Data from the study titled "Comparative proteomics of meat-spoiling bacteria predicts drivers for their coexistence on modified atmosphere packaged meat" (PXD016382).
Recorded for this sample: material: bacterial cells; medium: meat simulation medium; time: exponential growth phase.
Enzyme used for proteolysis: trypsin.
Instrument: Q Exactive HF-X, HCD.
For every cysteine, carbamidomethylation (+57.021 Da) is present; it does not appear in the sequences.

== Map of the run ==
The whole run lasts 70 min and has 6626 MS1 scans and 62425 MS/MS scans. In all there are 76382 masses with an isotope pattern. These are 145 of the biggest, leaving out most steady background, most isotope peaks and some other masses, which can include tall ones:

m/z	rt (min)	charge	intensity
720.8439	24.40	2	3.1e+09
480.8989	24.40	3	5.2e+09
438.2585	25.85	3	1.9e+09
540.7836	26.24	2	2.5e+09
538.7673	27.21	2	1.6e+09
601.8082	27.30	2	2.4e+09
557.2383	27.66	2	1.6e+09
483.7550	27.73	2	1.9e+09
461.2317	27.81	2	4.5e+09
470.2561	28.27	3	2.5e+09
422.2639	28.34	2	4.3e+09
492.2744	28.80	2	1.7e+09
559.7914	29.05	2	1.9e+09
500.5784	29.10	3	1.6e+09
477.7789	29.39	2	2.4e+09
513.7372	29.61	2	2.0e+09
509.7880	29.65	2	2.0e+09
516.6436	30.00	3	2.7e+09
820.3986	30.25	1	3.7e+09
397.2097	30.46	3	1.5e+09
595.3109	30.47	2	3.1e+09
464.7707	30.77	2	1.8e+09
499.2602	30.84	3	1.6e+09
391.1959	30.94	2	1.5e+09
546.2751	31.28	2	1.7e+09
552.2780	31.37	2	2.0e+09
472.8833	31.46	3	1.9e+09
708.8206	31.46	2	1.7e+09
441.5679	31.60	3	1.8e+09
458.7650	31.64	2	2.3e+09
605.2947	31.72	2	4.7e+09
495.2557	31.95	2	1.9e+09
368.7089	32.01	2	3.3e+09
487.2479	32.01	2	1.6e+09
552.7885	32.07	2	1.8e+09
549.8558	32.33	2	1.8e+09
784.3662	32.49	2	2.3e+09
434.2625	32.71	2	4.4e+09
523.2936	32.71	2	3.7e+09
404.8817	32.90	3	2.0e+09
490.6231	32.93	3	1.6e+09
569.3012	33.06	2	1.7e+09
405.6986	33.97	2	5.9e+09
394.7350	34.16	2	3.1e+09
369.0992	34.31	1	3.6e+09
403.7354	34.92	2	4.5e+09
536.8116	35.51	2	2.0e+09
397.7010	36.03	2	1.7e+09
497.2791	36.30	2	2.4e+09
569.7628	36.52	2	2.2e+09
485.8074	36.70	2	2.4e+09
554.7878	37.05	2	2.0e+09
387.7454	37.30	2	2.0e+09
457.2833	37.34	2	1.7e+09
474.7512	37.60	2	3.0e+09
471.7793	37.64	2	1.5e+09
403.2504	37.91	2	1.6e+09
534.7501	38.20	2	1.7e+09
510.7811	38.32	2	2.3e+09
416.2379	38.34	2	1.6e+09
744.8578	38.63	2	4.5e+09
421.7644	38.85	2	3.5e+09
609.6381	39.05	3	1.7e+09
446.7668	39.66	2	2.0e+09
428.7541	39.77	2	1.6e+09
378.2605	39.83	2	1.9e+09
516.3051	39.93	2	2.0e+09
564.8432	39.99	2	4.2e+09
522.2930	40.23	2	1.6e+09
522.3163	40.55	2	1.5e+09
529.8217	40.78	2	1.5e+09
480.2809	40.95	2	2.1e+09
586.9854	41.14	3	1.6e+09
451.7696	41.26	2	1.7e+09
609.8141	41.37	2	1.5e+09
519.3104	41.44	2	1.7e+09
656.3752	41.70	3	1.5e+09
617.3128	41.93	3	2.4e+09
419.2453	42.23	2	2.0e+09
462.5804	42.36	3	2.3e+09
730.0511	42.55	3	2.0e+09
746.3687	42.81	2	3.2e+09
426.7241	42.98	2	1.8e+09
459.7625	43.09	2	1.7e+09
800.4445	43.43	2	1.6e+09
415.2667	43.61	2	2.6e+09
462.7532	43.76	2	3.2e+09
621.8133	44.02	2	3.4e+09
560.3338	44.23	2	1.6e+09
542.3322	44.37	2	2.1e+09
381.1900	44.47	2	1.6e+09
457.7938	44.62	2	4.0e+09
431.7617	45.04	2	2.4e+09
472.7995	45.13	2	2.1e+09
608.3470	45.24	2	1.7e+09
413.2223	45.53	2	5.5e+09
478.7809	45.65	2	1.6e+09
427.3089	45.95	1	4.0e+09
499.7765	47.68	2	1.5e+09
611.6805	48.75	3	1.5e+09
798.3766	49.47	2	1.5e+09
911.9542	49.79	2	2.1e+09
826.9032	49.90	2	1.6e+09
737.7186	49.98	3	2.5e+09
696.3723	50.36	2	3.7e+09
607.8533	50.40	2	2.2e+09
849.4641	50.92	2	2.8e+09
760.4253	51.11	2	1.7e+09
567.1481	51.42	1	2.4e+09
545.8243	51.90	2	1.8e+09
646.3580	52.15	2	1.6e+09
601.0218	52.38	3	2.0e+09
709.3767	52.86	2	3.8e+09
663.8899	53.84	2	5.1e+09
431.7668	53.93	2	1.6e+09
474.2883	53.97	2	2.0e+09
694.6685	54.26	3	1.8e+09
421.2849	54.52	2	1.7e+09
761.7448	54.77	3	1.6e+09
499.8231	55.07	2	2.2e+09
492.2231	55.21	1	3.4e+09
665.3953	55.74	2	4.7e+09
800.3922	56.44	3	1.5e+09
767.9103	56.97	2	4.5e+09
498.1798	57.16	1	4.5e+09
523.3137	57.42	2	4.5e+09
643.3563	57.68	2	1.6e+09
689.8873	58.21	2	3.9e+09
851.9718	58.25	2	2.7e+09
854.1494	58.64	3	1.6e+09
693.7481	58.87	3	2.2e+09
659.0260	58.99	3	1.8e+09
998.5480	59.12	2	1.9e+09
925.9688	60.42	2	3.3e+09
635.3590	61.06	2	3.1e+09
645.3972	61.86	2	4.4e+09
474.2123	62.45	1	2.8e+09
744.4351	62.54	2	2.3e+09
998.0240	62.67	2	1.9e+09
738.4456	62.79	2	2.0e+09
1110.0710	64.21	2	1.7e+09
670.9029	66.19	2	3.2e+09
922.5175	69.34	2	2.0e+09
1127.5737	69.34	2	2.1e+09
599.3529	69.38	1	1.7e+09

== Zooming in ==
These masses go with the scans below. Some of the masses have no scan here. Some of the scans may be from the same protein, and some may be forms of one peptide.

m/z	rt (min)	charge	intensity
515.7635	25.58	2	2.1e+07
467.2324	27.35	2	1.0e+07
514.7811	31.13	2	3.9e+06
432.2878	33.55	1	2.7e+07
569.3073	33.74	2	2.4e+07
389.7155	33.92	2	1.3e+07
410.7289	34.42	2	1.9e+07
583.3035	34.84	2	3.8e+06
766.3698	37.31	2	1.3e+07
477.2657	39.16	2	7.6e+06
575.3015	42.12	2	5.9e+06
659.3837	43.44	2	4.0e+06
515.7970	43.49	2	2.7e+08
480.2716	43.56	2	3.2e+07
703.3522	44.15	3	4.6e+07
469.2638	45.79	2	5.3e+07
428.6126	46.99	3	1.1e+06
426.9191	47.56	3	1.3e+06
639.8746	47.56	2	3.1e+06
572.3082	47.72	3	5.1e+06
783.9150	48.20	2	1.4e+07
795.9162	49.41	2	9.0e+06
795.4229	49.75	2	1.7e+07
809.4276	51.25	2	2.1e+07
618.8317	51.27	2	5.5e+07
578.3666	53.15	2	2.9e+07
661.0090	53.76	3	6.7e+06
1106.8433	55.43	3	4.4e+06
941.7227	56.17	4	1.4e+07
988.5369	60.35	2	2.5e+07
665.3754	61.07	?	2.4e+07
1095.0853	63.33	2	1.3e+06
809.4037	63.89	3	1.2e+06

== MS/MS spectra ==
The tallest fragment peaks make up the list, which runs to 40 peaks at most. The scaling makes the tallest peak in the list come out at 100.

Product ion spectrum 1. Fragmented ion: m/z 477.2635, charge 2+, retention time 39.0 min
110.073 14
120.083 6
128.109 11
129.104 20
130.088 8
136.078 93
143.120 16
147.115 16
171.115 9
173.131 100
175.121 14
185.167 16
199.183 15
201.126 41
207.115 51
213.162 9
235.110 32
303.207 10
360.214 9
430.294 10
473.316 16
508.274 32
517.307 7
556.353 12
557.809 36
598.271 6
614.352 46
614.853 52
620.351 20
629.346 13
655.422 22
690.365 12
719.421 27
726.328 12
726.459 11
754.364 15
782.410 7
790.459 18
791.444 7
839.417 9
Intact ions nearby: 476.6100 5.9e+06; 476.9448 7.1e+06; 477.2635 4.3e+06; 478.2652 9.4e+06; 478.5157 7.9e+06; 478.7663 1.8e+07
Peptide: YAVM(+15.99)GIGVK
Match probability: 90%
Source protein: Choloylglycine hydrolase family protein (RAK27_09090, A0AAW9K201)
Assigned peaks: 136.08 = immonium Y | 207.12 = a2 | 235.11 = b2 | 719.42 = y7 | 655.42 = y7-CH4SO | 620.35 = y6 | 129.10 = y1-H2O | 790.46 = y8 | 147.12 = y1 | 473.32 = y5 | 556.35 = y6-CH4SO | 726.46 = y8-CH4SO | 303.21 = y3 | 360.21 = y7++ | 130.09 = y1-NH3

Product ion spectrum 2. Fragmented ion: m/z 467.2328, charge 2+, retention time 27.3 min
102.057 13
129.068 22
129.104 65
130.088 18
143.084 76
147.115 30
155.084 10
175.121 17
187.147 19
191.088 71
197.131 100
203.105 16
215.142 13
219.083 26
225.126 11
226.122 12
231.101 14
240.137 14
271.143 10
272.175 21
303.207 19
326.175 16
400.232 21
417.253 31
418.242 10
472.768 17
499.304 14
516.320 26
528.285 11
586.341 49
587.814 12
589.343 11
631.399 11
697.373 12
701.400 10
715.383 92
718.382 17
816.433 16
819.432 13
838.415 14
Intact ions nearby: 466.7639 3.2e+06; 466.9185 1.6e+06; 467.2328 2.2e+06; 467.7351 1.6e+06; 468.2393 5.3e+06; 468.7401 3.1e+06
Peptide: SMESVQPR
Match probability: 99%
Source protein: Phosphotransferase family protein (RAK27_15640, A0AAW9JWT1)
Assigned peaks: 715.38 = y6 | 191.09 = a2 | 586.34 = y5 | 219.08 = b2 | 272.18 = y2 | 400.23 = y3 | 175.12 = y1 | 499.30 = y4 | 102.06 = immonium E | 697.37 = y6-H2O

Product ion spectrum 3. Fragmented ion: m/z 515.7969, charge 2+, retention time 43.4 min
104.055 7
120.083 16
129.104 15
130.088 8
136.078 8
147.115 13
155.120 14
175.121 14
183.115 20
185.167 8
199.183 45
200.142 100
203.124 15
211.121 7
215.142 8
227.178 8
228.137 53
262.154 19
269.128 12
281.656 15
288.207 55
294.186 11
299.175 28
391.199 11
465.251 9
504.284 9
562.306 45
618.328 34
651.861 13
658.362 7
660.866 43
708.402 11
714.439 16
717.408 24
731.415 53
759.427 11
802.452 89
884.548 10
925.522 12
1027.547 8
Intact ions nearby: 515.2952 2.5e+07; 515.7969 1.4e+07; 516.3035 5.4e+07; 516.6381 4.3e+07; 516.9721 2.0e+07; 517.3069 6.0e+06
Peptide: NLALNIESR via the M+1 peak
Match probability: 90%
Source protein: 6-phosphogluconate dehydrogenase, decarboxylating (gndA, A0AAW9K7Q2)
Assigned peaks: 200.14 = a2 | 802.45 = y7 | 731.42 = y6 | 228.14 = b2 | 618.33 = y5 | 299.18 = b3 | 262.15 = y2 | 175.12 = y1 | 391.20 = y3 | 504.28 = y4

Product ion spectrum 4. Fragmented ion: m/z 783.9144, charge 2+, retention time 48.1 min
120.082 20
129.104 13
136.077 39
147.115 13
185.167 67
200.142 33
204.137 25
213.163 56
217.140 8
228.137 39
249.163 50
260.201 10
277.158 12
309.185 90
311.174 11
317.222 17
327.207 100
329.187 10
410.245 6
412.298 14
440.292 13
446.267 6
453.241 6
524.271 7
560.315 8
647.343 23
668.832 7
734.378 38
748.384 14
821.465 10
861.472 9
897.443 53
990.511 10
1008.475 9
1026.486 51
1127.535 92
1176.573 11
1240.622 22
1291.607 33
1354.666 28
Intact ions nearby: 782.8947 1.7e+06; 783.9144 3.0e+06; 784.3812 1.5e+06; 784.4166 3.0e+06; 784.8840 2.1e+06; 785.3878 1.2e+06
Peptide: VLNLTEYSSNELGK
Match probability: 99%
Source protein: Gfo/Idh/MocA family oxidoreductase (RAK27_11270, A0AAW9K3D4)
Assigned peaks: 327.21 = b3 | 1127.54 = y10 | 185.17 = a2 | 213.16 = b2 | 897.44 = y8 | 1026.49 = y9 | 228.14 = internal LN | 136.08 = immonium Y | 734.38 = y7 | 200.14 = internal LN-CO | 1354.67 = y12 | 204.14 = y2 | 647.34 = y6 | 1240.62 = y11 | 317.22 = y3 | 412.30 = a4 | 147.12 = y1 | 440.29 = b4 | 129.10 = y1-H2O | 311.17 = internal NLT-H2O | 329.19 = internal NLT | 1008.48 = y9-H2O | 560.32 = y5 | 668.83 = y12-H2O++ | 446.27 = y4
Another precursor seems to contribute: YLDGEEITEEELK/2 at m/z 784.38, with 260.20 = y2 | 277.16 = b2 | 748.38 = y6 | 861.47 = y7 | 990.51 = y8 | 1176.57 = y10 | 1291.61 = y11

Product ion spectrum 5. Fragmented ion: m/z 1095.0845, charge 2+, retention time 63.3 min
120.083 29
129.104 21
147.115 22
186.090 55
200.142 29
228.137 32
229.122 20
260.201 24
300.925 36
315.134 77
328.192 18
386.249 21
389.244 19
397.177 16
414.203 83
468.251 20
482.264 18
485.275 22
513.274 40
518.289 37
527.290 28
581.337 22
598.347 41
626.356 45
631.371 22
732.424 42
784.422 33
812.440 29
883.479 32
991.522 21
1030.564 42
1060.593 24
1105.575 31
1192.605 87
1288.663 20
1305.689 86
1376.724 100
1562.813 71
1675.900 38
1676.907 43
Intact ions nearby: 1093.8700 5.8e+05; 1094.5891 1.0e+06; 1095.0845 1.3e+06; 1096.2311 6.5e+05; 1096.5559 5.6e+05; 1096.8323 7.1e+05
Peptide: GQEVVLWALSNCVTLEEIK via the M+1 peak
Match probability: 99%
Source protein: Choloylglycine hydrolase family protein (RAK27_09090, A0AAW9K201)
Assigned peaks: 1376.72 = y12 | 1192.61 = y10 | 1305.69 = y11 | 414.20 = b4 | 315.13 = b3 | 1562.81 = y13 | 186.09 = b2 | 626.36 = b6 | 1676.91 = y14 isotope | 732.42 = y6 | 513.27 = b5 | 1675.90 = y14 | 518.29 = y4 | 883.48 = b8 | 1105.58 = y9 | 812.44 = b7 | 260.20 = y2 | 485.28 = a5 | 631.37 = y5 | 147.12 = y1 | 129.10 = y1-H2O | 991.52 = y8 | 229.12 = internal EV | 1288.66 = y11-NH3 | 389.24 = y3 | 328.19 = internal EVV | 397.18 = b4-NH3

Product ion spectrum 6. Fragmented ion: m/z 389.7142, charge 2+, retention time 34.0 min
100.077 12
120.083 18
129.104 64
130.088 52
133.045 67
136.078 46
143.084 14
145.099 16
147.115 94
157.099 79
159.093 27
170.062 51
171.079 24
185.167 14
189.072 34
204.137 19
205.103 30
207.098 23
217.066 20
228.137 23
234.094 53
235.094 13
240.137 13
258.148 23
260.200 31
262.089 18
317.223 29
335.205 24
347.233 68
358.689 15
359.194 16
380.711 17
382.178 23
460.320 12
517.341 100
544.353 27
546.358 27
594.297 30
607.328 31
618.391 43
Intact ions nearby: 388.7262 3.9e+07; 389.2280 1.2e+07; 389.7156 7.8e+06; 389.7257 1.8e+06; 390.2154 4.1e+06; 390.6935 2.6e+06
Peptide: CTGISLK
Match probability: 99%
Source protein: Choloylglycine hydrolase family protein (RAK27_09090, A0AAW9K201)
Assigned peaks: 517.34 = y5 | 147.12 = y1 | 347.23 = y3 | 133.05 = a1 | 129.10 = y1-H2O | 234.09 = a2 | 130.09 = y1-NH3 | 618.39 = y6 | 260.20 = y2 | 258.15 = internal GIS | 262.09 = b2 | 380.71 = parent-H2O++ | 240.14 = internal GIS-H2O | 460.32 = y4

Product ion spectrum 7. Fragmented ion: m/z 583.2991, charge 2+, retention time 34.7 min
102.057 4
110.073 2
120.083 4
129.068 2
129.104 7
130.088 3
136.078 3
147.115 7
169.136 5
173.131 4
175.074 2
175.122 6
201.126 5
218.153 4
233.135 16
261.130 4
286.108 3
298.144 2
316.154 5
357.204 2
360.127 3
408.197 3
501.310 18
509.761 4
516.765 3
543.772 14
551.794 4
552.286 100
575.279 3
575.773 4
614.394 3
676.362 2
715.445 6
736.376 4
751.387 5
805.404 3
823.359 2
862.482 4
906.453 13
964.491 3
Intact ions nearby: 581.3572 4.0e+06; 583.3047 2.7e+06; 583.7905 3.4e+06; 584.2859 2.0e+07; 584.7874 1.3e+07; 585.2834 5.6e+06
Peptide: SSEM(+15.99)TLPSVAK
Match probability: 99%
Source protein: Phosphotransferase family protein (RAK27_15640, A0AAW9JWT1)
Assigned peaks: 501.31 = y5 | 129.10 = y1-H2O | 147.12 = y1 | 715.45 = y7 | 201.13 = y2-NH3 | 218.15 = y2 | 102.06 = immonium E | 862.48 = y8 | 614.39 = y6 | 130.09 = y1-NH3 | 286.11 = b3-H2O | 175.07 = b2

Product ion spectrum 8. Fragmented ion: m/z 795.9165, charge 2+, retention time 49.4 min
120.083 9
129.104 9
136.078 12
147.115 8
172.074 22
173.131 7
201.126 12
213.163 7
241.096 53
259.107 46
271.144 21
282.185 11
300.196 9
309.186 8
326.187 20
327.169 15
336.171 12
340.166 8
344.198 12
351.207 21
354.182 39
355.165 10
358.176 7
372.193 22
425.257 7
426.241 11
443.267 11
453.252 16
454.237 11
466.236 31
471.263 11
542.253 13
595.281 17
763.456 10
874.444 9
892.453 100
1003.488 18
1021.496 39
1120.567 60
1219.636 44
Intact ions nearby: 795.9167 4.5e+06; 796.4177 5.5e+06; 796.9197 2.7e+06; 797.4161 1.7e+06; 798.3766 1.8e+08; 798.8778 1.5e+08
Peptide: GNSIVVEPSIEN(+0.98)GFK
Match probability: 99%
Source protein: Choloylglycine hydrolase family protein (RAK27_09090, A0AAW9K201)
Assigned peaks: 892.45 = y8 | 1120.57 = y10 | 241.10 = b3-H2O | 259.11 = b3 | 1219.64 = y11 | 1021.50 = y9 | 354.18 = b4-H2O | 466.24 = y4 | 172.07 = b2 | 372.19 = b4 | 351.21 = y3 | 1003.49 = y9-H2O | 595.28 = y5 | 453.25 = b5-H2O | 542.25 = internal PSIEN(+0.98) | 344.20 = a4 | 201.13 = internal SI | 471.26 = b5 | 443.27 = a5 | 454.24 = b5-NH3 | 282.19 = internal SIV-H2O | 355.17 = b4-NH3 | 129.10 = y1-H2O | 120.08 = immonium F | 300.20 = internal SIV | 874.44 = y8-H2O | 147.12 = y1 | 173.13 = internal SI-CO | 213.16 = internal IV

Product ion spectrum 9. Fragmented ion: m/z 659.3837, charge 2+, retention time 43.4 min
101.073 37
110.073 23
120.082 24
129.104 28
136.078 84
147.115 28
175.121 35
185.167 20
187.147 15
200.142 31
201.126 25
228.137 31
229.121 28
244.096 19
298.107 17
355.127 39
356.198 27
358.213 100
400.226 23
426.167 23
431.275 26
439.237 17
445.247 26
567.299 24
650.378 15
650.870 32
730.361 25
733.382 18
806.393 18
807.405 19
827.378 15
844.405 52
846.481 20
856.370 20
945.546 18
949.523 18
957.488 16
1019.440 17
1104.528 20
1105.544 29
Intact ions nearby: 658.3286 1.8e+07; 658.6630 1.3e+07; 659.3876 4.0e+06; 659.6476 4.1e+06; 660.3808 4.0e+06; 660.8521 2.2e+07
Peptide: no confident match

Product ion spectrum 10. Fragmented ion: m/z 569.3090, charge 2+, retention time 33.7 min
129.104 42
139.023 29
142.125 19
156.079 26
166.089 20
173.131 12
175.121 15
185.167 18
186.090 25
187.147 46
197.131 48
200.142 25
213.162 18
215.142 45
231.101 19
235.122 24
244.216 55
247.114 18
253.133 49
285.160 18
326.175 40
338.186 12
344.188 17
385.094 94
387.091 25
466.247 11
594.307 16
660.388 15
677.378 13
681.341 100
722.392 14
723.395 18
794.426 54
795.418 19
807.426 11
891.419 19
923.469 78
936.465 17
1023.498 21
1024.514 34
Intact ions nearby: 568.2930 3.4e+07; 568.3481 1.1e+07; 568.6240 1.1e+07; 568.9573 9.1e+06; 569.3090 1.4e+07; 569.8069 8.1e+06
Peptide: LTEISQQYR
Match probability: 99%
Source protein: Gfo/Idh/MocA family oxidoreductase (RAK27_11270, A0AAW9K3D4)
Assigned peaks: 681.34 = y5 | 923.47 = y7 | 794.43 = y6 | 197.13 = b2-H2O | 187.15 = a2 | 215.14 = b2 | 326.18 = b3-H2O | 1024.51 = y8 | 231.10 = internal TE | 344.19 = b3 | 594.31 = y4 | 175.12 = y1 | 338.19 = y2 | 466.25 = y3

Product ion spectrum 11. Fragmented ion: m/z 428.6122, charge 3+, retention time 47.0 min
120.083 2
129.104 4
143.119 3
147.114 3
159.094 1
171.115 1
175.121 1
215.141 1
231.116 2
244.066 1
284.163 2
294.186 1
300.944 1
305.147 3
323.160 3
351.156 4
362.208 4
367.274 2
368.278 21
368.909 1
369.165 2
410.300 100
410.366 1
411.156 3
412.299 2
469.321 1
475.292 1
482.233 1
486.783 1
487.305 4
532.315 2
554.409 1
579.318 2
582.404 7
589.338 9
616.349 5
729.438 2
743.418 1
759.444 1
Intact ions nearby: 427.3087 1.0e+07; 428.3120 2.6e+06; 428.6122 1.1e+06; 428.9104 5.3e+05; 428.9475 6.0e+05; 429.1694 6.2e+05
Peptide: KIGIIGLGGISQK
Match probability: 90%
Source protein: Gfo/Idh/MocA family oxidoreductase (RAK27_11270, A0AAW9K3D4)
Assigned peaks: 589.34 = y6 | 582.40 = b6 | 362.21 = y3 | 129.10 = y1-H2O | 147.11 = y1 | 412.30 = b4 | 532.32 = y5 | 554.41 = a6 | 759.44 = y8 | 475.29 = y4

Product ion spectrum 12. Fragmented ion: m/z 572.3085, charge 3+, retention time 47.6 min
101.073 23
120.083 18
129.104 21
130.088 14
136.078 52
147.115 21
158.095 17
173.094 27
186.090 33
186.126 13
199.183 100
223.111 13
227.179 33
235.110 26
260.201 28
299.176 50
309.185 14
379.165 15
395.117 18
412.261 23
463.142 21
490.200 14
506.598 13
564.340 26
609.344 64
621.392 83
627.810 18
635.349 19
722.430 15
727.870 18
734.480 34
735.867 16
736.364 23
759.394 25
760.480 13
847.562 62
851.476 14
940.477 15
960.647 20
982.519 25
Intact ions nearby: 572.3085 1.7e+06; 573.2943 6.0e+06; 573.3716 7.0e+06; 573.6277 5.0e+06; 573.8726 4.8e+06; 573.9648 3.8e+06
Peptide: LIQSYQMELPHDLK
Match probability: 99%
Source protein: Phosphotransferase family protein (RAK27_15640, A0AAW9JWT1)
Assigned peaks: 199.18 = a2 | 609.34 = y5 | 136.08 = immonium Y | 227.18 = b2 | 260.20 = y2 | 982.52 = y8 | 101.07 = immonium Q | 736.36 = y12-NH3++ | 147.12 = y1 | 129.10 = y1-H2O | 735.87 = y12-H2O++ | 379.17 = internal QSY | 722.43 = y6 | 851.48 = y7 | 130.09 = y1-NH3

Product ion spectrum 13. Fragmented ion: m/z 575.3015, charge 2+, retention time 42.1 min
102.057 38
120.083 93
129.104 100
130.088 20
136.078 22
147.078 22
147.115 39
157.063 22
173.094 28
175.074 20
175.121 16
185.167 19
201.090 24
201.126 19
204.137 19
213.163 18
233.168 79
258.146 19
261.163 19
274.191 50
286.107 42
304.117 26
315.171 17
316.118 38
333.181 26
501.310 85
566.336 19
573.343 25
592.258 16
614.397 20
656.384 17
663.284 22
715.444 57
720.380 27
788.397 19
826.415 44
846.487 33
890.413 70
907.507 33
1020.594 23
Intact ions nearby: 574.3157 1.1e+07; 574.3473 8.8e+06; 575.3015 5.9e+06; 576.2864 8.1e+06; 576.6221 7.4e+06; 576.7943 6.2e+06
Compared with scan 7, this peptide measures about 16.00 Da lighter. The peaks in common include scan 7's b2, y1, y5, y6 and y7. Shifted by that mass: scan 7's y8 to 846.49.
Peptide: SSEMTLPSVAK
Match probability: 99%
Source protein: Phosphotransferase family protein (RAK27_15640, A0AAW9JWT1)
Assigned peaks: 129.10 = y1-H2O | 501.31 = y5 | 715.44 = y7 | 286.11 = b3-H2O | 147.12 = y1 | 102.06 = immonium E | 846.49 = y8 | 304.12 = b3 | 147.08 = a2 | 157.06 = b2-H2O | 175.07 = b2 | 614.40 = y6 | 130.09 = y1-NH3 | 201.13 = y2-NH3 | 258.15 = internal SVA

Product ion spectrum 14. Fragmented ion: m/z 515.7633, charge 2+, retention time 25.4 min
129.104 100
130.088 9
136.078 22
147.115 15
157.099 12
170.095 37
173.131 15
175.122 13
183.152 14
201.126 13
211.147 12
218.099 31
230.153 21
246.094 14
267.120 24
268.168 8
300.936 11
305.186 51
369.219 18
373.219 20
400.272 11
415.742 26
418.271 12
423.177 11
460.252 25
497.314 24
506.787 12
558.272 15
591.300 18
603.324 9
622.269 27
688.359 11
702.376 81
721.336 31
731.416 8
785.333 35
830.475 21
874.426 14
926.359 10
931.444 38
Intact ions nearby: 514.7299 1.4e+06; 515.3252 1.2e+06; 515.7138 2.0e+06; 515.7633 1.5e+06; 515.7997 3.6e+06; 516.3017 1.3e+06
Peptide: VGGEEVSPEK
Match probability: 90%
Source protein: Phosphotransferase family protein (RAK27_15640, A0AAW9JWT1)
Assigned peaks: 129.10 = a2 | 931.44 = y9 | 147.12 = y1 | 874.43 = y8 | 157.10 = b2 | 688.36 = y6 | 130.09 = y1-NH3

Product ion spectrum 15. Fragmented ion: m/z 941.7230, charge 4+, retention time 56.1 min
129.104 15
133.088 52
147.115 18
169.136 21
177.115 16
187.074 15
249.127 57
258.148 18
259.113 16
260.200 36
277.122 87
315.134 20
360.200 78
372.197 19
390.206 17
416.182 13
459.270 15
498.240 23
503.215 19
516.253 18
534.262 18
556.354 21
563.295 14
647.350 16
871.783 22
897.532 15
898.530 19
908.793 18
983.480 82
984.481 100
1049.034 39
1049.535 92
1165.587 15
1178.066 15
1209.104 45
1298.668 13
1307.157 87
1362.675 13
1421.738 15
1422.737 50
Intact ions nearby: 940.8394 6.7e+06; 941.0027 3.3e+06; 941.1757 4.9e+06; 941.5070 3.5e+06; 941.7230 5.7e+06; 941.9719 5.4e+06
Peptide: EFISGLSTGEQPVSTESAYISHQLCHQIVMGDIK via the M+2 peak
Match probability: 85%
Source protein: Gfo/Idh/MocA family oxidoreductase (RAK27_11270, A0AAW9K3D4)
Assigned peaks: 277.12 = b2 | 1307.16 = y23++ | 249.13 = a2 | 1209.10 = y21++ | 260.20 = y2 | 871.78 = y23+++ | 315.13 = internal GEQ | 372.20 = b3-H2O | 534.26 = b5 | 516.25 = b5-H2O | 258.15 = internal ISG | 147.12 = y1 | 390.21 = b3 | 259.11 = b2-H2O | 647.35 = b6 | 1165.59 = y20++ | 129.10 = y1-H2O | 563.30 = y5 | 1362.68 = y24-NH3++ | 1298.67 = y23-NH3++ | 416.18 = internal TGEQ

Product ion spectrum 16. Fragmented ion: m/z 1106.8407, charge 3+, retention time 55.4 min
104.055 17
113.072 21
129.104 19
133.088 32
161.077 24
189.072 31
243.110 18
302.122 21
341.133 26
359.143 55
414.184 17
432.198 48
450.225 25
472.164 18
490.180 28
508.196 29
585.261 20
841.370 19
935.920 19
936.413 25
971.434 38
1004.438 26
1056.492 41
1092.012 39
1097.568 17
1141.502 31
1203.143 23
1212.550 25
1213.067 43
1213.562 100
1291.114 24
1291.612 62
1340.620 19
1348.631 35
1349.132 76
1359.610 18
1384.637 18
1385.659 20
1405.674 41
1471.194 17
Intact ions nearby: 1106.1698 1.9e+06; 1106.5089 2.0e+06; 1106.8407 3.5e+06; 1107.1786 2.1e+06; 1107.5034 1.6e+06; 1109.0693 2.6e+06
Peptide: GMSTMIDGVN(+0.98)QAGIAGGSFYFAHYNNYSSEK via the M+1 peak
Match probability: 50%
Alternatives: GMSTMIDGVNQAGIAGGSFYFAHYNNYSSEK via the M+2 peak (prob. 30%); GMSTMIDGVNQ(+0.98)AGIAGGSFYFAHYNNYSSEK via the M+1 peak (prob. 10%)
A deamidated peptide is hard to tell from a heavier isotope of the unmodified one.
Source protein: Choloylglycine hydrolase family protein (RAK27_09090, A0AAW9K201)
Assigned peaks, assuming the first: 1213.56 = y22++ | 1349.13 = y25++ | 1291.61 = y24++ | 359.14 = b4-H2O | 1405.67 = y26++ | 1056.49 = y19++ | 1092.01 = y20++ | 971.43 = y17++ | 189.07 = b2 | 1141.50 = y9 | 508.20 = b5 | 490.18 = b5-H2O | 1004.44 = y8 | 1212.55 = y10 | 936.41 = y16++ isotope | 450.23 = y4 | 161.08 = a2 | 935.92 = y16++ | 129.10 = y1-H2O | 1340.62 = y25-NH3++ | 841.37 = y7 | 1359.61 = y11 | 1471.19 = y27++ | 104.06 = immonium M

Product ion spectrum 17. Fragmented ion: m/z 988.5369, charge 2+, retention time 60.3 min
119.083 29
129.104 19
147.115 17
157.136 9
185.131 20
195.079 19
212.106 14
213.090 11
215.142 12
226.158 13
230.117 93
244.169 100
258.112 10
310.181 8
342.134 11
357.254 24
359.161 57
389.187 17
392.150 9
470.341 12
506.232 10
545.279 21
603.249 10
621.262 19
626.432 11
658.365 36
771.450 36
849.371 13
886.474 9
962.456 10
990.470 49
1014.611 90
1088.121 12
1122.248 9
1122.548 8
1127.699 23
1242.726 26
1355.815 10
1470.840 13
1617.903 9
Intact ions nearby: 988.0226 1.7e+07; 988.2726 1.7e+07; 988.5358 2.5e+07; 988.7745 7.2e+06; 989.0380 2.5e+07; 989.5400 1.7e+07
Peptide: TQEFDLDLPYQGVIIPK
Match probability: 99%
Source protein: Choloylglycine hydrolase family protein (RAK27_09090, A0AAW9K201)
Assigned peaks: 244.17 = y2 | 230.12 = b2 | 1014.61 = y9 | 359.16 = b3 | 658.37 = internal PYQGVI | 1242.73 = y11 | 357.25 = y3 | 1127.70 = y10 | 545.28 = internal PYQGV | 621.26 = b5 | 129.10 = y1-H2O | 147.12 = y1 | 389.19 = internal PYQ | 212.11 = b2-H2O | 849.37 = b7 | 226.16 = y2-H2O | 1470.84 = y13 | 470.34 = y4 | 626.43 = y6 | 213.09 = b2-NH3 | 342.13 = b3-NH3 | 603.25 = b5-H2O | 506.23 = b4 | 1355.82 = y12 | 258.11 = internal QE | 962.46 = b8 | 392.15 = internal EFD | 1617.90 = y14

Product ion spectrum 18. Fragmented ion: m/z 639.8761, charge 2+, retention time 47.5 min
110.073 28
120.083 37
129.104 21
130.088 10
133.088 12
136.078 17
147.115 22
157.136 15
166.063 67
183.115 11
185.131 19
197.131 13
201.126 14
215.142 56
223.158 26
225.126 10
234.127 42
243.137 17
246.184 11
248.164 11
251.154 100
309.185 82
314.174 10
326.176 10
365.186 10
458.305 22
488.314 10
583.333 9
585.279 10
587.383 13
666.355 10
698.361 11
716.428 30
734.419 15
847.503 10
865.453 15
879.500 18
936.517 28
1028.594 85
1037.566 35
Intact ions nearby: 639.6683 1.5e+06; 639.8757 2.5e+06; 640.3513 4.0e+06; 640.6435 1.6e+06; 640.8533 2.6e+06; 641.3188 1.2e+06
Peptide: IHPMLNEILAK
Match probability: 90%
Source protein: Phosphotransferase family protein (RAK27_15640, A0AAW9JWT1)
Assigned peaks: 251.15 = b2 | 1028.59 = y9 | 110.07 = immonium H | 223.16 = a2 | 147.12 = y1 | 201.13 = y2-NH3 | 130.09 = y1-NH3 | 583.33 = y10++

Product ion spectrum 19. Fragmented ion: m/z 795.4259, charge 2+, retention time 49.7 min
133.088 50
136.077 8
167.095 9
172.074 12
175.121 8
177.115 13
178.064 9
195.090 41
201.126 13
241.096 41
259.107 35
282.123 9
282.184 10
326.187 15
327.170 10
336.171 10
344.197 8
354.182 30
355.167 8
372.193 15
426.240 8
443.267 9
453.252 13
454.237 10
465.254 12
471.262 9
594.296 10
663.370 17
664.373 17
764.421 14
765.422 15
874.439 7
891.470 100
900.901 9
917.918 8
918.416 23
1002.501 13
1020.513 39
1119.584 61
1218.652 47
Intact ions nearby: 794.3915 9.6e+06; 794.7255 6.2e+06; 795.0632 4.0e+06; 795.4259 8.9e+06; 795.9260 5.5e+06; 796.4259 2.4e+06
Compared with scan 8, the neutral mass is about 0.98 Da lighter. Recurring here: that scan's b2, b3, b4 and b5. Shifted by that mass: that scan's y4 to 465.25, y5 to 594.30, y8 to 891.47, y9 to 1020.51, y10 to 1119.58.
Peptide: GNSIVVEPSIENGFK
Match probability: 99%
Source protein: Choloylglycine hydrolase family protein (RAK27_09090, A0AAW9K201)
Assigned peaks: 891.47 = y8 | 1119.58 = y10 | 1218.65 = y11 | 241.10 = b3-H2O | 1020.51 = y9 | 259.11 = b3 | 354.18 = b4-H2O | 372.19 = b4 | 453.25 = b5-H2O | 1002.50 = y9-H2O | 201.13 = internal SI | 172.07 = b2 | 465.25 = y4 | 594.30 = y5 | 454.24 = b5-NH3 | 471.26 = b5 | 443.27 = a5 | 344.20 = a4 | 355.17 = b4-NH3 | 874.44 = y8-NH3

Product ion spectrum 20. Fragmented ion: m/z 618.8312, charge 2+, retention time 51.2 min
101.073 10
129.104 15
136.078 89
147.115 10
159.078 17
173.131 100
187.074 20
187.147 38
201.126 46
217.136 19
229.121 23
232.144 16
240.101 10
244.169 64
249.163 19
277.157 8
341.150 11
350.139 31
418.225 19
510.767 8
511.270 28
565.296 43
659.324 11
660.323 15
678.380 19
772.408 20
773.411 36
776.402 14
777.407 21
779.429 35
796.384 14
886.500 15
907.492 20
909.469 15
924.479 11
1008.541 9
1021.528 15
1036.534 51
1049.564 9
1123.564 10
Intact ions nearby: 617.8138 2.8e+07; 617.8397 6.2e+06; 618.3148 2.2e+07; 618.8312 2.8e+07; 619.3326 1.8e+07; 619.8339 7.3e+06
Peptide: TVEQTIFWGR
Match probability: 99%
Source protein: Choloylglycine hydrolase family protein (RAK27_09090, A0AAW9K201)
Assigned peaks: 173.13 = a2 | 1036.53 = y8 | 201.13 = b2 | 565.30 = y4 | 779.43 = y6 | 907.49 = y7 | 418.23 = y3 | 678.38 = y5 | 232.14 = y2 | 101.07 = immonium Q

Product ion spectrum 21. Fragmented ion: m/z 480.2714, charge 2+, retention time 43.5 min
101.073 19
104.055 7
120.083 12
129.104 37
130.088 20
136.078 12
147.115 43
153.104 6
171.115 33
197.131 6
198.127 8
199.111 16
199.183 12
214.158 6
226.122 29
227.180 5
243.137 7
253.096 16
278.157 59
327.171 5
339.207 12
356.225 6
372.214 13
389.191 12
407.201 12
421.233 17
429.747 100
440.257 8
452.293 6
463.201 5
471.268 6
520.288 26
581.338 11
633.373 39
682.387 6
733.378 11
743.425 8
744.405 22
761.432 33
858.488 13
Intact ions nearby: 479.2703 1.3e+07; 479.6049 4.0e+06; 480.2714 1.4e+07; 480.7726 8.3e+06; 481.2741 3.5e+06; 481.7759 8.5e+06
Peptide: TPQILEMK
Match probability: 99%
Source protein: Choloylglycine hydrolase family protein (RAK27_09090, A0AAW9K201)
Assigned peaks: 429.75 = y7++ | 278.16 = y2 | 147.12 = y1 | 633.37 = y5 | 129.10 = y1-H2O | 171.12 = a2 | 761.43 = y6 | 226.12 = internal PQ | 520.29 = y4 | 744.41 = y6-NH3 | 130.09 = y1-NH3 | 101.07 = immonium Q | 421.23 = y7-NH3++ | 199.11 = b2 | 372.21 = y6-H2O++ | 858.49 = y7 | 199.18 = internal IL-CO | 407.20 = y3 | 339.21 = internal PQI | 389.19 = y3-H2O | 581.34 = internal PQILE | 440.26 = b4 | 743.43 = y6-H2O | 198.13 = internal PQ-CO | 104.06 = immonium M | 243.14 = internal LE | 471.27 = parent-H2O++ | 682.39 = b6 | 356.23 = internal ILE | 452.29 = internal PQIL | 227.18 = internal IL | 327.17 = b3

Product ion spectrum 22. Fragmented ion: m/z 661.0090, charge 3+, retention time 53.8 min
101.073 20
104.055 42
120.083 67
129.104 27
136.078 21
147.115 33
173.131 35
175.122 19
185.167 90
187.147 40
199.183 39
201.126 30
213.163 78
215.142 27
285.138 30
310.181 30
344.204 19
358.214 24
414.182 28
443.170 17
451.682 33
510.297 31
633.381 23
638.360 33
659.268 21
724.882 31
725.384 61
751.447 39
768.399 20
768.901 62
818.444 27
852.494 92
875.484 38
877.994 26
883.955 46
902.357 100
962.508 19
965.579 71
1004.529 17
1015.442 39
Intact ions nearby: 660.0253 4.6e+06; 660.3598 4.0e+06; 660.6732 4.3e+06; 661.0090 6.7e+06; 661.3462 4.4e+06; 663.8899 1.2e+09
Peptide: FHEMNQDILTLQSIYK via the M+1 peak
Match probability: 99%
Source protein: Phosphotransferase family protein (RAK27_15640, A0AAW9JWT1)
Assigned peaks: 902.36 = b7 | 852.49 = y7 | 965.58 = y8 | 120.08 = immonium F | 104.06 = immonium M | 187.15 = internal LT-CO | 1015.44 = b8 | 751.45 = y6 | 173.13 = internal SI-CO | 147.12 = y1 | 451.68 = b7++ | 638.36 = y5 | 510.30 = y4 | 310.18 = y2 | 201.13 = internal SI | 285.14 = b2 | 414.18 = b3 | 129.10 = y1-H2O | 215.14 = internal LT | 136.08 = immonium Y | 659.27 = b5 | 101.07 = immonium Q | 443.17 = b7-NH3++

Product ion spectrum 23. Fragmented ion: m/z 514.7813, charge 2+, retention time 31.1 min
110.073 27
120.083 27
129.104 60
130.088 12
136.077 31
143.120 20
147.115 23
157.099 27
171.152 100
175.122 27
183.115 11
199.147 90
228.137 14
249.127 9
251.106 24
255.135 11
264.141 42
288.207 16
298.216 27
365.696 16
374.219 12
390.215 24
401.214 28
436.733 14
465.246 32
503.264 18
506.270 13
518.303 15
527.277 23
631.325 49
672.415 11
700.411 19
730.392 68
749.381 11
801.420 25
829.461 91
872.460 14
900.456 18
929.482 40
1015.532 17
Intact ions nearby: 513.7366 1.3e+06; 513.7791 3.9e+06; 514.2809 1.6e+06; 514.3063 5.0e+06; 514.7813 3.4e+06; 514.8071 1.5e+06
Peptide: no peptide assigned

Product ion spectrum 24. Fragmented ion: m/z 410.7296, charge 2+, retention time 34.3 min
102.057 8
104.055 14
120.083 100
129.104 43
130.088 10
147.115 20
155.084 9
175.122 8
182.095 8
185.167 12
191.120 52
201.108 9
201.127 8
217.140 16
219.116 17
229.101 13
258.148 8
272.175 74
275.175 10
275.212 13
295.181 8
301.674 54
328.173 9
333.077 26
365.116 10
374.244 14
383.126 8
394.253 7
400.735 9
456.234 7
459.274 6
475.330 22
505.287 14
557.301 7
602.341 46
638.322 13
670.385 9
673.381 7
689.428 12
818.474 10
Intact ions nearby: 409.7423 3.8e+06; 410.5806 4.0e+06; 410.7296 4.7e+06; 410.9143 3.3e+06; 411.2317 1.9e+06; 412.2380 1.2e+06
Peptide: FAPMVQK
Match probability: 99%
Source protein: Gfo/Idh/MocA family oxidoreductase (RAK27_11270, A0AAW9K3D4)
Assigned peaks: 120.08 = immonium F | 301.67 = y5++ | 191.12 = a2 | 602.34 = y5 | 129.10 = y1-H2O | 147.12 = y1 | 219.12 = b2 | 505.29 = y4 | 104.06 = immonium M | 374.24 = y3 | 229.10 = internal PM | 275.18 = y2 | 130.09 = y1-NH3 | 201.11 = internal PM-CO | 328.17 = internal PMV | 258.15 = y2-NH3 | 456.23 = internal PMVQ | 673.38 = y6

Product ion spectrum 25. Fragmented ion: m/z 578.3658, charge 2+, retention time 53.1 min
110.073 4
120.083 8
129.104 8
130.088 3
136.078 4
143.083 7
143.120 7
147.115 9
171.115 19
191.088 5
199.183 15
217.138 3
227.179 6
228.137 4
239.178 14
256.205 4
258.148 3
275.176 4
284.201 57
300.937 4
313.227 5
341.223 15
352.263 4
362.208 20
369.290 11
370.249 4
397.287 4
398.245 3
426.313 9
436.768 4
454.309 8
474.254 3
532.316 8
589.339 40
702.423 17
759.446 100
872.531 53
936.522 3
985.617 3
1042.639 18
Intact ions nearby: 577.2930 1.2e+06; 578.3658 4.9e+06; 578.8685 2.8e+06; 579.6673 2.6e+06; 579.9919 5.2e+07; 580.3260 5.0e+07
Relative to scan 11, the neutral mass is about 128.10 Da lighter. Recurring here: that scan's y1, y3, y5, y6 and y8. Shifted by that mass: scan 11's b4 to 284.20 (b3 here), b6 to 454.31 (b5 here).
Peptide: IGIIGLGGISQK
Match probability: 99%
Source protein: Gfo/Idh/MocA family oxidoreductase (RAK27_11270, A0AAW9K3D4)
Assigned peaks: 759.45 = y8 | 284.20 = b3 | 872.53 = y9 | 589.34 = y6 | 362.21 = y3 | 171.12 = b2 | 1042.64 = y11 | 702.42 = y7 | 341.22 = internal GIIG | 199.18 = internal II-CO | 369.29 = a4 | 426.31 = a5 | 147.12 = y1 | 532.32 = y5 | 454.31 = b5 | 129.10 = y1-H2O | 143.12 = a2 | 227.18 = internal II | 275.18 = y2 | 256.21 = a3 | 397.29 = b4 | 436.77 = y9++ | 228.14 = internal GLG | 985.62 = y10 | 258.15 = y2-NH3 | 130.09 = y1-NH3

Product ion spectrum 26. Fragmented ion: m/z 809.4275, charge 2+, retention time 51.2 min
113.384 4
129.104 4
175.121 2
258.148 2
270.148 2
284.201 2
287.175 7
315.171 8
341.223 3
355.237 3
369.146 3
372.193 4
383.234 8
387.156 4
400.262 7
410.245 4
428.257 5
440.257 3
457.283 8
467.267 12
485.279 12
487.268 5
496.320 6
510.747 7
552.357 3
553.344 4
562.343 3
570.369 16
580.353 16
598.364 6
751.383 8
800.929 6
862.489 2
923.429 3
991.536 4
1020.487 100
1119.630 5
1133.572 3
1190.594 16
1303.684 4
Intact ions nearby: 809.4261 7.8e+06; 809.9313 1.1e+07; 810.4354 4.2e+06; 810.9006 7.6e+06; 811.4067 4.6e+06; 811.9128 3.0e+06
Peptide: GSGLLGIPGDYTPQSR
Match probability: 99%
Source protein: Choloylglycine hydrolase family protein (RAK27_09090, A0AAW9K201)
Assigned peaks: 1020.49 = y9 | 580.35 = b7-H2O | 570.37 = a7 | 1190.59 = y11 | 485.28 = b6 | 467.27 = b6-H2O | 457.28 = a6 | 315.17 = b4 | 751.38 = y6 | 287.18 = a4 | 510.75 = y9++ | 400.26 = a5 | 598.36 = b7 | 428.26 = b5 | 487.27 = y4 | 410.25 = b5-H2O | 1303.68 = y12 | 1133.57 = y10 | 923.43 = y8 | 341.22 = internal GLLG | 175.12 = y1 | 258.15 = internal SGL | 284.20 = internal GLL

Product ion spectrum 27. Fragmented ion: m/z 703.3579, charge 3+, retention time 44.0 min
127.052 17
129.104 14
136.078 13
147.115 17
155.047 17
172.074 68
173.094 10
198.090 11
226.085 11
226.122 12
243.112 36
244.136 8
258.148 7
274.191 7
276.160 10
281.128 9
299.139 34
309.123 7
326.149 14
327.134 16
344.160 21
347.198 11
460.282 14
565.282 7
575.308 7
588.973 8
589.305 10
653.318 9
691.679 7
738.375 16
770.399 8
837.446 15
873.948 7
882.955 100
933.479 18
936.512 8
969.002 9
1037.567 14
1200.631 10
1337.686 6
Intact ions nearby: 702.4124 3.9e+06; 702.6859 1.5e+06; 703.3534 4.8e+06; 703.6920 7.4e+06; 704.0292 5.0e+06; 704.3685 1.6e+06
Peptide: GNATPQTTHYTVVYDLAEK
Match probability: 99%
Source protein: Choloylglycine hydrolase family protein (RAK27_09090, A0AAW9K201)
Assigned peaks: 882.96 = y15++ | 172.07 = b2 | 243.11 = b3 | 344.16 = b4 | 933.48 = y16++ | 155.05 = b2-NH3 | 147.12 = y1 | 738.38 = y6 | 327.13 = b4-NH3 | 837.45 = y7 | 1037.57 = y9 | 460.28 = y4 | 129.10 = y1-H2O | 326.15 = b4-H2O | 136.08 = immonium Y | 226.12 = internal PQ | 347.20 = y3 | 226.09 = b3-NH3 | 276.16 = y2 | 1200.63 = y10 | 173.09 = internal AT | 969.00 = y17++ | 936.51 = y8 | 770.40 = y13++ | 575.31 = y5 | 873.95 = y15-H2O++ | 258.15 = y2-H2O | 565.28 = internal PQTTH | 1337.69 = y11

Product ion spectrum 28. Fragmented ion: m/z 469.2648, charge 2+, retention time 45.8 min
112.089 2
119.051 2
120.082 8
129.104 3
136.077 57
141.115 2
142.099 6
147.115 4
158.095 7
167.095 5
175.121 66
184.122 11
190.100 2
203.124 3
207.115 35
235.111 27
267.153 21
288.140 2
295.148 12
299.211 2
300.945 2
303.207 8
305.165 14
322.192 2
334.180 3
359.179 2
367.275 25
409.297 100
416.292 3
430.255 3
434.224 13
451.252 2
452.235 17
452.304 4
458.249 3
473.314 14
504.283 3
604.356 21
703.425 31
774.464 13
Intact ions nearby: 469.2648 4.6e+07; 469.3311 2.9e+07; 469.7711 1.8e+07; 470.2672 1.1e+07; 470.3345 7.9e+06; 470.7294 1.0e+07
Relative to scan 1, the neutral mass is about 16.00 Da lighter. Recurring here: scan 1's b2, y1, y3 and y5. Shifted by that mass: that scan's y6 to 604.36, y7 to 703.43, y8 to 774.46.
Peptide: YAVMGIGVK
Match probability: 90%
Source protein: Choloylglycine hydrolase family protein (RAK27_09090, A0AAW9K201)
Assigned peaks: 136.08 = immonium Y | 207.12 = a2 | 703.43 = y7 | 235.11 = b2 | 604.36 = y6 | 473.31 = y5 | 774.46 = y8 | 303.21 = y3 | 147.12 = y1 | 334.18 = b3 | 416.29 = y4 | 129.10 = y1-H2O | 359.18 = internal AVMG | 288.14 = internal VMG

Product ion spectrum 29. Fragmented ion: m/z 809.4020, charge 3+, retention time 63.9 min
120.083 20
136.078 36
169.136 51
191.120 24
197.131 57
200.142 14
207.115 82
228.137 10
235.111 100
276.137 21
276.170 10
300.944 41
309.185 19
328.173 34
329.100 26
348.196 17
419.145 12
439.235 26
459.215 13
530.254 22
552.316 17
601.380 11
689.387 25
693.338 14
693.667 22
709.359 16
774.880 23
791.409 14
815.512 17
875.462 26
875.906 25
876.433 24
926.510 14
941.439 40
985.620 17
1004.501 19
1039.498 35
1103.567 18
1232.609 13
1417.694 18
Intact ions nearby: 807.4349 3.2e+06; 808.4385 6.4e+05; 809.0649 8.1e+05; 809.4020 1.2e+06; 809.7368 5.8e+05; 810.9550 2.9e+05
Peptide: AYLPVMMAMGQEVEWHLYTR via the M+1 peak
Match probability: 99%
Source protein: Gfo/Idh/MocA family oxidoreductase (RAK27_11270, A0AAW9K3D4)
Assigned peaks: 235.11 = b2 | 207.12 = a2 | 197.13 = internal PV | 169.14 = internal PV-CO | 941.44 = y15++ | 136.08 = immonium Y | 1039.50 = y17++ | 328.17 = internal PVM | 439.24 = y3 | 875.46 = y6 | 875.91 = y14++ | 689.39 = y5 | 774.88 = y12++ | 693.67 = y17+++ isotope | 530.25 = internal PVMMA | 1004.50 = y7 | 1103.57 = y8 | 1417.69 = y11 | 348.20 = b3 | 552.32 = y4 | 709.36 = y11++ | 693.34 = y17+++ | 1232.61 = y9 | 459.22 = internal PVMM | 276.17 = y2

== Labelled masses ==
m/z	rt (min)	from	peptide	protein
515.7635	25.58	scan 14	VGGEEVSPEK	Phosphotransferase family protein (A0AAW9JWT1)
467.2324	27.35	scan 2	SMESVQPR	Phosphotransferase family protein (A0AAW9JWT1)
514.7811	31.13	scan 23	no label	-
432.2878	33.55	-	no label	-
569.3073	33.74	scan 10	LTEISQQYR	Gfo/Idh/MocA family oxidoreductase (A0AAW9K3D4)
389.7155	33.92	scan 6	CTGISLK	Choloylglycine hydrolase family protein (A0AAW9K201)
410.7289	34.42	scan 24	FAPMVQK	Gfo/Idh/MocA family oxidoreductase (A0AAW9K3D4)
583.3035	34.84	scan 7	SSEM(+15.99)TLPSVAK	Phosphotransferase family protein (A0AAW9JWT1)
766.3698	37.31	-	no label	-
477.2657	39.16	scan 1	YAVM(+15.99)GIGVK	Choloylglycine hydrolase family protein (A0AAW9K201)
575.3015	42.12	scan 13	SSEMTLPSVAK	Phosphotransferase family protein (A0AAW9JWT1)
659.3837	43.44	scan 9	no label	-
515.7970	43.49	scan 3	NLALNIESR via the M+1 peak	gndA
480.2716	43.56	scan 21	TPQILEMK	Choloylglycine hydrolase family protein (A0AAW9K201)
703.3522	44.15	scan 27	GNATPQTTHYTVVYDLAEK	Choloylglycine hydrolase family protein (A0AAW9K201)
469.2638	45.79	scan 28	YAVMGIGVK	Choloylglycine hydrolase family protein (A0AAW9K201)
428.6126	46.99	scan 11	KIGIIGLGGISQK	Gfo/Idh/MocA family oxidoreductase (A0AAW9K3D4)
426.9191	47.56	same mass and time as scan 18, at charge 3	IHPMLNEILAK	Phosphotransferase family protein (A0AAW9JWT1)
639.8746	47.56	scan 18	IHPMLNEILAK	Phosphotransferase family protein (A0AAW9JWT1)
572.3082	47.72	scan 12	LIQSYQMELPHDLK	Phosphotransferase family protein (A0AAW9JWT1)
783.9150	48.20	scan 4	VLNLTEYSSNELGK	Gfo/Idh/MocA family oxidoreductase (A0AAW9K3D4)
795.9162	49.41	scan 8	GNSIVVEPSIEN(+0.98)GFK	Choloylglycine hydrolase family protein (A0AAW9K201)
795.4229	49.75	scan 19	GNSIVVEPSIENGFK	Choloylglycine hydrolase family protein (A0AAW9K201)
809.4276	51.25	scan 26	GSGLLGIPGDYTPQSR	Choloylglycine hydrolase family protein (A0AAW9K201)
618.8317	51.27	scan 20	TVEQTIFWGR	Choloylglycine hydrolase family protein (A0AAW9K201)
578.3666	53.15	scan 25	IGIIGLGGISQK	Gfo/Idh/MocA family oxidoreductase (A0AAW9K3D4)
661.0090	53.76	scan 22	FHEMNQDILTLQSIYK via the M+1 peak	Phosphotransferase family protein (A0AAW9JWT1)
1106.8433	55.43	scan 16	GMSTMIDGVN(+0.98)QAGIAGGSFYFAHYNNYSSEK via the M+1 peak (uncertain)	Choloylglycine hydrolase family protein (A0AAW9K201)
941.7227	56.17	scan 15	EFISGLSTGEQPVSTESAYISHQLCHQIVMGDIK via the M+2 peak	Gfo/Idh/MocA family oxidoreductase (A0AAW9K3D4)
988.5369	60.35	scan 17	TQEFDLDLPYQGVIIPK	Choloylglycine hydrolase family protein (A0AAW9K201)
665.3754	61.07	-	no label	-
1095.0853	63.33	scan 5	GQEVVLWALSNCVTLEEIK via the M+1 peak	Choloylglycine hydrolase family protein (A0AAW9K201)
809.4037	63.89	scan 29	AYLPVMMAMGQEVEWHLYTR via the M+1 peak	Gfo/Idh/MocA family oxidoreductase (A0AAW9K3D4)

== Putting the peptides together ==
- Scans 1, 5, 6, 8, 16, 17, 19, 20, 21, 26, 27 and 28: 10 peptides of Choloylglycine hydrolase family protein (RAK27_09090, A0AAW9K201). These scans cover residues 2-35, 50-89, 101-119, 146-160, 209-224, 265-283 and 318-325 of its 329 residues.
- Scans 2, 7, 12, 13, 14, 18 and 22: 6 peptides of Phosphotransferase family protein (RAK27_15640, A0AAW9JWT1). These scans cover residues 78-88, 106-140, 147-154 and 243-258 of its 265 residues.
- Scans 4, 10, 11, 15, 24, 25 and 29: 7 peptides of Gfo/Idh/MocA family oxidoreductase (RAK27_11270, A0AAW9K3D4). These scans cover residues 3-35, 40-48, 125-131, 231-244 and 268-301 of its 304 residues.